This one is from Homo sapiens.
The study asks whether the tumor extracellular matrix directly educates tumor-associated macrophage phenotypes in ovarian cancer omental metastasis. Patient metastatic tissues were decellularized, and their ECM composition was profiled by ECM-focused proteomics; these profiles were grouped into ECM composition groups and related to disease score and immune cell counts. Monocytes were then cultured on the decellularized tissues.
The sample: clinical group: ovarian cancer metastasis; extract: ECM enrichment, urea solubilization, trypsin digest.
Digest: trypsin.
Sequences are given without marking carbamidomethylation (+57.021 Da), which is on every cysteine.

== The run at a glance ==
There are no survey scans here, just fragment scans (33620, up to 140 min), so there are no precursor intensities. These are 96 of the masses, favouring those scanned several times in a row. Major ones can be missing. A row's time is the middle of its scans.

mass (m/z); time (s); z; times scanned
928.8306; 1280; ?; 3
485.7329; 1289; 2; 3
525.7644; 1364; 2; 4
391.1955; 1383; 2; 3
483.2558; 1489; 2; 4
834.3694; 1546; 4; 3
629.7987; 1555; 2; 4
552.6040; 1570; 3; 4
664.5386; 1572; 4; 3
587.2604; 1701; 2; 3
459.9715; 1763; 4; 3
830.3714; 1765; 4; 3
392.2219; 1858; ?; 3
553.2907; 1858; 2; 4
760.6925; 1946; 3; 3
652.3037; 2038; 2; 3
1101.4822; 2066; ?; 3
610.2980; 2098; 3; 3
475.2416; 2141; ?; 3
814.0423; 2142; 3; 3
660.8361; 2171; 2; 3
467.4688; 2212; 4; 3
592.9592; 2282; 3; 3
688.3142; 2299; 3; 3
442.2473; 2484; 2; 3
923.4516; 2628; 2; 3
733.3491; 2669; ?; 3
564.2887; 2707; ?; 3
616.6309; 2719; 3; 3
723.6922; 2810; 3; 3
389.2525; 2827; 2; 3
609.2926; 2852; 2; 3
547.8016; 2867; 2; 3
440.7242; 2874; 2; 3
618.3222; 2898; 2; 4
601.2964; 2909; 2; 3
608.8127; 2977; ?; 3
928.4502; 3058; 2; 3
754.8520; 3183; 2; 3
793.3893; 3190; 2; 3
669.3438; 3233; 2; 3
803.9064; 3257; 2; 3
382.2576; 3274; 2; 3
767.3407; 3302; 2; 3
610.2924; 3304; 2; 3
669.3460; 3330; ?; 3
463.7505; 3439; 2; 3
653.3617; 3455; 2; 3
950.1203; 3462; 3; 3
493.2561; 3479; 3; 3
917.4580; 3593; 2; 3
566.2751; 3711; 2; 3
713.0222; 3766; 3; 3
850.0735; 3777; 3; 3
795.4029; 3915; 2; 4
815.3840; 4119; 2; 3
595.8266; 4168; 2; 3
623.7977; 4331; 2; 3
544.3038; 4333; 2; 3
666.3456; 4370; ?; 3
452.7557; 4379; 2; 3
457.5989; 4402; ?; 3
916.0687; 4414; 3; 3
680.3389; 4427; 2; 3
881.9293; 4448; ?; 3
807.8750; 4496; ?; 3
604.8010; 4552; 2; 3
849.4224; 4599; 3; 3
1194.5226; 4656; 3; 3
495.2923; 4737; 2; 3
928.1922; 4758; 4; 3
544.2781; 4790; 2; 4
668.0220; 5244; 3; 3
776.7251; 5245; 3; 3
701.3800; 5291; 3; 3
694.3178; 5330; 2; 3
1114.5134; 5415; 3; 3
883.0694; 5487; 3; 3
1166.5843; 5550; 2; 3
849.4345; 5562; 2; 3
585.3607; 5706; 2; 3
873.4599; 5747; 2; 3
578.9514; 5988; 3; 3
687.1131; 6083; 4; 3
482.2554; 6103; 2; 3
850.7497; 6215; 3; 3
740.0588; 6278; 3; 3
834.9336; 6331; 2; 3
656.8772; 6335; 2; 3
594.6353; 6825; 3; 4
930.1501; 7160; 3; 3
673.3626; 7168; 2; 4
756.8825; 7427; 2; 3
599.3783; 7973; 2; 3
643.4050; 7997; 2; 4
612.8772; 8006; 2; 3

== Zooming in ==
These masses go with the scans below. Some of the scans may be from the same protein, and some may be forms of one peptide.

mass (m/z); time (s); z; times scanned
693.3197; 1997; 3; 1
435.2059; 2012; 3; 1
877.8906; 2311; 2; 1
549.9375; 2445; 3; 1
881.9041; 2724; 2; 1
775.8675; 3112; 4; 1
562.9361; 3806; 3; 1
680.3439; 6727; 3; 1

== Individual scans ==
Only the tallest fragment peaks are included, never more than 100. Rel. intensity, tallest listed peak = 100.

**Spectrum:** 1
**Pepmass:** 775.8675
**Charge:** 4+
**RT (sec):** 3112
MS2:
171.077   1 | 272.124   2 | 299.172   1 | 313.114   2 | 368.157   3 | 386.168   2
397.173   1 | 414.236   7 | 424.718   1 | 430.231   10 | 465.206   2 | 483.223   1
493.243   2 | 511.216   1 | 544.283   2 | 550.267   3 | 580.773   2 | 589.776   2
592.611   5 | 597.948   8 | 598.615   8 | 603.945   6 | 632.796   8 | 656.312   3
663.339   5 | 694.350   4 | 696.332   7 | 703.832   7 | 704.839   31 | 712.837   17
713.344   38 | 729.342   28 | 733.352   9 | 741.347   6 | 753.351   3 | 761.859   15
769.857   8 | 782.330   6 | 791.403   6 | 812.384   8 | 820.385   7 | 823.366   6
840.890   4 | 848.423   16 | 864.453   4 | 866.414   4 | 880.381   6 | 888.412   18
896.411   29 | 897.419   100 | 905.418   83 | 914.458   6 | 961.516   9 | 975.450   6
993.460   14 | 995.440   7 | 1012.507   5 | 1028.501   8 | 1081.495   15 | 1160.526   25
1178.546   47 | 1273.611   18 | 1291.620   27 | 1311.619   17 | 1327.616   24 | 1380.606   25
Candidate sequences: {"GDTGPP(ox)GPQGLQGLP(ox)GTGGP(ox)PGENGKP(ox)GEP(ox)GP(ox)K": 0.10, "GDTGPP(ox)GPQGLQGLP(ox)GTGGPP(ox)GENGKP(ox)GEP(ox)GP(ox)K": 0.10, "GDTGPP(ox)GPQGLQGLP(ox)GTGGP(ox)P(ox)GENGKP(ox)GEP(ox)GPK": 0.05}
The doubt is over which residue is modified.
From: Collagen alpha-1(III) chain (COL3A1, P02461), if the peptide is right
Annotation (first sequence): 171.08 internal-P(ox)G | 272.12 internal-P(ox)GT | 299.17 y_3-H2O | 313.11 b_4-H2O | 386.17 internal-P(ox)GTGG | 397.17 internal-P(ox)PGE | 430.23 y_4 | 493.24 internal-PP(ox)GPQ | 511.22 internal-P(ox)PGEN | 603.95 y_19(3+) | 656.31 y_13(2+) | 703.83 y_14-H2O(2+) | 712.84 y_14(2+) | 729.34 y_7 | 741.35 y_15(2+) | 769.86 y_16(2+) | 820.39 y_17(2+) | 823.37 b_9 | 880.38 b_10 | 896.41 y_19-H2O(2+) | 905.42 y_19(2+) | 914.46 y_9 | 975.45 b_11-H2O | 993.46 b_11 | 1028.50 y_10 | 1160.53 b_13-H2O | 1178.55 b_13 | 1273.61 b_14-H2O | 1291.62 b_14 | 1311.62 y_13

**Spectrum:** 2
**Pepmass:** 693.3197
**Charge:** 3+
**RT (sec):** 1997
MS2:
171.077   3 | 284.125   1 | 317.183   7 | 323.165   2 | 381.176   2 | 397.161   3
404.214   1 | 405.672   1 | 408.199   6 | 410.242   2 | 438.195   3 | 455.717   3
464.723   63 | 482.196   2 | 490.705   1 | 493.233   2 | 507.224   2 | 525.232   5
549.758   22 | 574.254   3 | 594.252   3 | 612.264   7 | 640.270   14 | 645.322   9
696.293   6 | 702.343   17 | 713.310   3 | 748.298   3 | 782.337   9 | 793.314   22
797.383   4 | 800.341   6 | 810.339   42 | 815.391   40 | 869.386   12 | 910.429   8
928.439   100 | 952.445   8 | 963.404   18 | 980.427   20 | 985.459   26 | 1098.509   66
Candidate sequences: {"GLP(ox)GPP(ox)GSNGNP(ox)GP(ox)P(ox)GPSGSP(ox)GK": 0.35}
From: Collagen alpha-1(III) chain (COL3A1, P02461), if the peptide is right
Annotation: 171.08 internal-P(ox)G | 284.13 internal-P(ox)GP(ox) | 317.18 y_3 | 323.17 y_7(2+) | 381.18 internal-P(ox)GPP(ox) | 404.21 y_4 | 408.20 y_9(2+) | 455.72 y_10-H2O(2+) | 464.72 y_10(2+) | 493.23 y_11(2+) | 525.23 internal-P(ox)GPP(ox)GS | 549.76 y_12(2+) | 645.32 y_7 | 702.34 y_8 | 797.38 y_9-H2O | 815.39 y_9 | 869.39 y_19(2+) | 910.43 y_10-H2O | 928.44 y_10 | 985.46 y_11 | 1098.51 y_12

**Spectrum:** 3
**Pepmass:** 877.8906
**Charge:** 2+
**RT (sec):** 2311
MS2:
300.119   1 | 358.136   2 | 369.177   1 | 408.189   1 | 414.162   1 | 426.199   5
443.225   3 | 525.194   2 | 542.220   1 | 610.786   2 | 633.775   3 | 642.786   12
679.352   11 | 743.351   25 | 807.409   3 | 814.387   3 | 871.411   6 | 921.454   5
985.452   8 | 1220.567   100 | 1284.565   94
Candidate sequences: {"GENGLP(ox)GENGAP(ox)GPM(ox)GPR": 0.15, "GENGLP(ox)GENGAP(ox)GPMGP(ox)R": 0.10, "GENGLP(ox)GENGAP(ox)GP(ox)MGPR": 0.10}
The doubt is over which residue is modified.
From: Collagen alpha-1(III) chain (COL3A1, P02461), if the peptide is right
Annotation (first sequence): 300.12 internal-P(ox)GE | 358.14 b_4 | 414.16 internal-P(ox)GEN | 542.22 internal-P(ox)GENGA | 610.79 y_13-CH4SO(2+) | 633.78 y_13-H2O(2+) | 642.79 y_13(2+) | 679.35 y_7-CH4SO | 743.35 y_7 | 807.41 y_9-CH4SO | 814.39 y_8 | 871.41 y_9 | 921.45 y_10-CH4SO | 985.45 y_10 | 1220.57 y_13-CH4SO | 1284.57 y_13

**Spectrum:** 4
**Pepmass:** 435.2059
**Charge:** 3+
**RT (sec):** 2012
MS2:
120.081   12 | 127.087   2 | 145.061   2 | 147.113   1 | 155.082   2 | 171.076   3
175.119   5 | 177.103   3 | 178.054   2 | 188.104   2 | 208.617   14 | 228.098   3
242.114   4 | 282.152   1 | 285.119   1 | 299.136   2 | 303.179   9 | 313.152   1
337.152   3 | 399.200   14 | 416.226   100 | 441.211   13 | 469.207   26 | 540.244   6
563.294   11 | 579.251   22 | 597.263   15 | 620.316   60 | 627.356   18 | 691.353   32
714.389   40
Candidate sequences: unidentified

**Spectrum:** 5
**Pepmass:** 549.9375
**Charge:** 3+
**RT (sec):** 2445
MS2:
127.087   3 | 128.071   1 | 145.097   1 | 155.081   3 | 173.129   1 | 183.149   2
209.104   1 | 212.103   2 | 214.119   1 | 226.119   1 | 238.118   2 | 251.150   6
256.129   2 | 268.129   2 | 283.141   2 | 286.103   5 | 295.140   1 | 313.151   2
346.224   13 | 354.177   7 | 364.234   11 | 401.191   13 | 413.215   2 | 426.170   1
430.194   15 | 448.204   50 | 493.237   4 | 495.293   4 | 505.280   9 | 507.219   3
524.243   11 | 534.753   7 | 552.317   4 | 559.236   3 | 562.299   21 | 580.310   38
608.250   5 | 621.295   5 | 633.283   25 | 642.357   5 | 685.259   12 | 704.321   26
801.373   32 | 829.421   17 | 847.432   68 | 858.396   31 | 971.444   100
Candidate sequences: no reliable match

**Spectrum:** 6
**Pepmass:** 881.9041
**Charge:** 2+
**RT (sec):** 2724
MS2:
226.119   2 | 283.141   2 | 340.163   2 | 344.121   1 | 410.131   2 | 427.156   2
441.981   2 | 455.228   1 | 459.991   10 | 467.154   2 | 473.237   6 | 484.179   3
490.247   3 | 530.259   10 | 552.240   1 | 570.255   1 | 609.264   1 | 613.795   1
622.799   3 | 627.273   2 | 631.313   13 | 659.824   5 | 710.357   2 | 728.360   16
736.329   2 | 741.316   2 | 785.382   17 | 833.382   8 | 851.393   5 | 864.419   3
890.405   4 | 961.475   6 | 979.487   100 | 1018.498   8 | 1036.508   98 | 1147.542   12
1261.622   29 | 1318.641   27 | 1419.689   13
Candidate sequences: {"(carb)-NGETGPQGPPGPTGPGGDK": 0.80}
From: Collagen alpha-1(III) chain (COL3A1, P02461), if the peptide is right
Annotation: 226.12 internal-PQ | 283.14 internal-GPQ | 340.16 internal-GPQG | 344.12 b_3 | 427.16 b_4-H2O | 455.23 y_5-H2O | 473.24 y_5 | 484.18 b_5-H2O | 490.25 y_11(2+) | 530.26 y_6 | 622.80 y_14-NH3(2+) | 631.31 y_7 | 659.82 y_15(2+) | 728.36 y_8 | 785.38 y_9 | 864.42 y_10-H2O | 961.48 y_11-H2O | 979.49 y_11 | 1018.50 y_12-H2O | 1036.51 y_12 | 1147.54 y_13-NH3 | 1261.62 y_14 | 1318.64 y_15 | 1419.69 y_16

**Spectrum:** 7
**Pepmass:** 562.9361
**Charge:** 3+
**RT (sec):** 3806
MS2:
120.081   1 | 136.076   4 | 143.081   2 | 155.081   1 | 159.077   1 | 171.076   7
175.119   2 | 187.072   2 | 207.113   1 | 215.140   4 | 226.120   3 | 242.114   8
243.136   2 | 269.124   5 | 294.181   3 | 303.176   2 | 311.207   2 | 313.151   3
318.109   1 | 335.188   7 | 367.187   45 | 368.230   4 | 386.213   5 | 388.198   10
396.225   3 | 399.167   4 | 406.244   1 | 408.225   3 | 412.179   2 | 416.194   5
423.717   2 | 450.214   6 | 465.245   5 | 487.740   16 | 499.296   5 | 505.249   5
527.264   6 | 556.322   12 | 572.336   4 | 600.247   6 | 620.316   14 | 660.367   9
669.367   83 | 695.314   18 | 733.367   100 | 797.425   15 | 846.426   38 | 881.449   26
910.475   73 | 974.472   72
Candidate sequences: {"GEMGPAGIP(ox)GAP(ox)GLM(ox)GAR": 0.70}
From: Collagen alpha-1(III) chain (COL3A1, P02461), if the peptide is right
Annotation: 143.08 internal-P(ox)G-CO | 155.08 internal-GP | 159.08 a_2 | 171.08 internal-P(ox)G | 175.12 y_1 | 187.07 b_2 | 226.12 internal-GPA | 242.11 internal-P(ox)GA | 303.18 y_3 | 318.11 b_3 | 335.19 y_7-CH4SO(2+) | 367.19 y_7(2+) | 386.21 y_4-CH4SO | 450.21 y_4 | 487.74 y_10(2+) | 499.30 y_5-CH4SO | 556.32 y_6-CH4SO | 600.25 b_7 | 620.32 y_6 | 669.37 y_7-CH4SO | 695.31 b_8-H2O | 733.37 y_7 | 797.43 y_9-CH4SO | 910.48 y_10-CH4SO | 974.47 y_10

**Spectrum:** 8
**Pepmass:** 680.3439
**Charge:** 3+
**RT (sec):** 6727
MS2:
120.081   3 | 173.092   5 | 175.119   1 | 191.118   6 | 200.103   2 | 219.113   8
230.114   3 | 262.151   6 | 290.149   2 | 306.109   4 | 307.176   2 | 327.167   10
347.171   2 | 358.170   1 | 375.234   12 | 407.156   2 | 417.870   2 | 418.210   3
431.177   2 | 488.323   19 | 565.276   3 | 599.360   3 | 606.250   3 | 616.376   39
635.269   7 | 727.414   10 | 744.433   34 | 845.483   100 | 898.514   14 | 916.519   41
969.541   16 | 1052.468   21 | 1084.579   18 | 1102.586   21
Candidate sequences: {"AFAQFGSDLDAATQQLLSR": 0.99}
From: ATP synthase F(1) complex subunit alpha, mitochondrial (ATP5F1A, P25705)
Annotation: 120.08 Imm-F | 173.09 internal-AT | 175.12 y_1 | 191.12 a_2 | 200.10 internal-AQ | 219.11 b_2 | 230.11 internal-TQ | 262.15 y_2 | 290.15 b_3 | 347.17 internal-FAQ | 358.17 internal-TQQ | 375.23 y_3 | 407.16 internal-FGSD | 418.21 b_4 | 431.18 internal-SDLD | 488.32 y_4 | 565.28 b_5 | 616.38 y_5 | 727.41 y_6-NH3 | 744.43 y_6 | 845.48 y_7 | 898.51 y_8-H2O | 916.52 y_8 | 969.54 y_9-H2O | 1052.47 b_10 | 1084.58 y_10-H2O | 1102.59 y_10

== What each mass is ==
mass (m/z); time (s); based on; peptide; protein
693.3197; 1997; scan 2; GLP(ox)GPP(ox)GSNGNP(ox)GP(ox)P(ox)GPSGSP(ox)GK (only a guess); COL3A1, if the peptide is right
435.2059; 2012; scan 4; unknown; -
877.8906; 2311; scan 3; GENGLP(ox)GENGAP(ox)GPM(ox)GPR (only a guess); COL3A1, if the peptide is right
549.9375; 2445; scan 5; unknown; -
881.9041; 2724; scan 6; (carb)-NGETGPQGPPGPTGPGGDK (uncertain); COL3A1, if the peptide is right
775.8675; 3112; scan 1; GDTGPP(ox)GPQGLQGLP(ox)GTGGP(ox)PGENGKP(ox)GEP(ox)GP(ox)K (only a guess); COL3A1, if the peptide is right
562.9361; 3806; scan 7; GEMGPAGIP(ox)GAP(ox)GLM(ox)GAR (uncertain); COL3A1, if the peptide is right
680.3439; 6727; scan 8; AFAQFGSDLDAATQQLLSR; ATP5F1A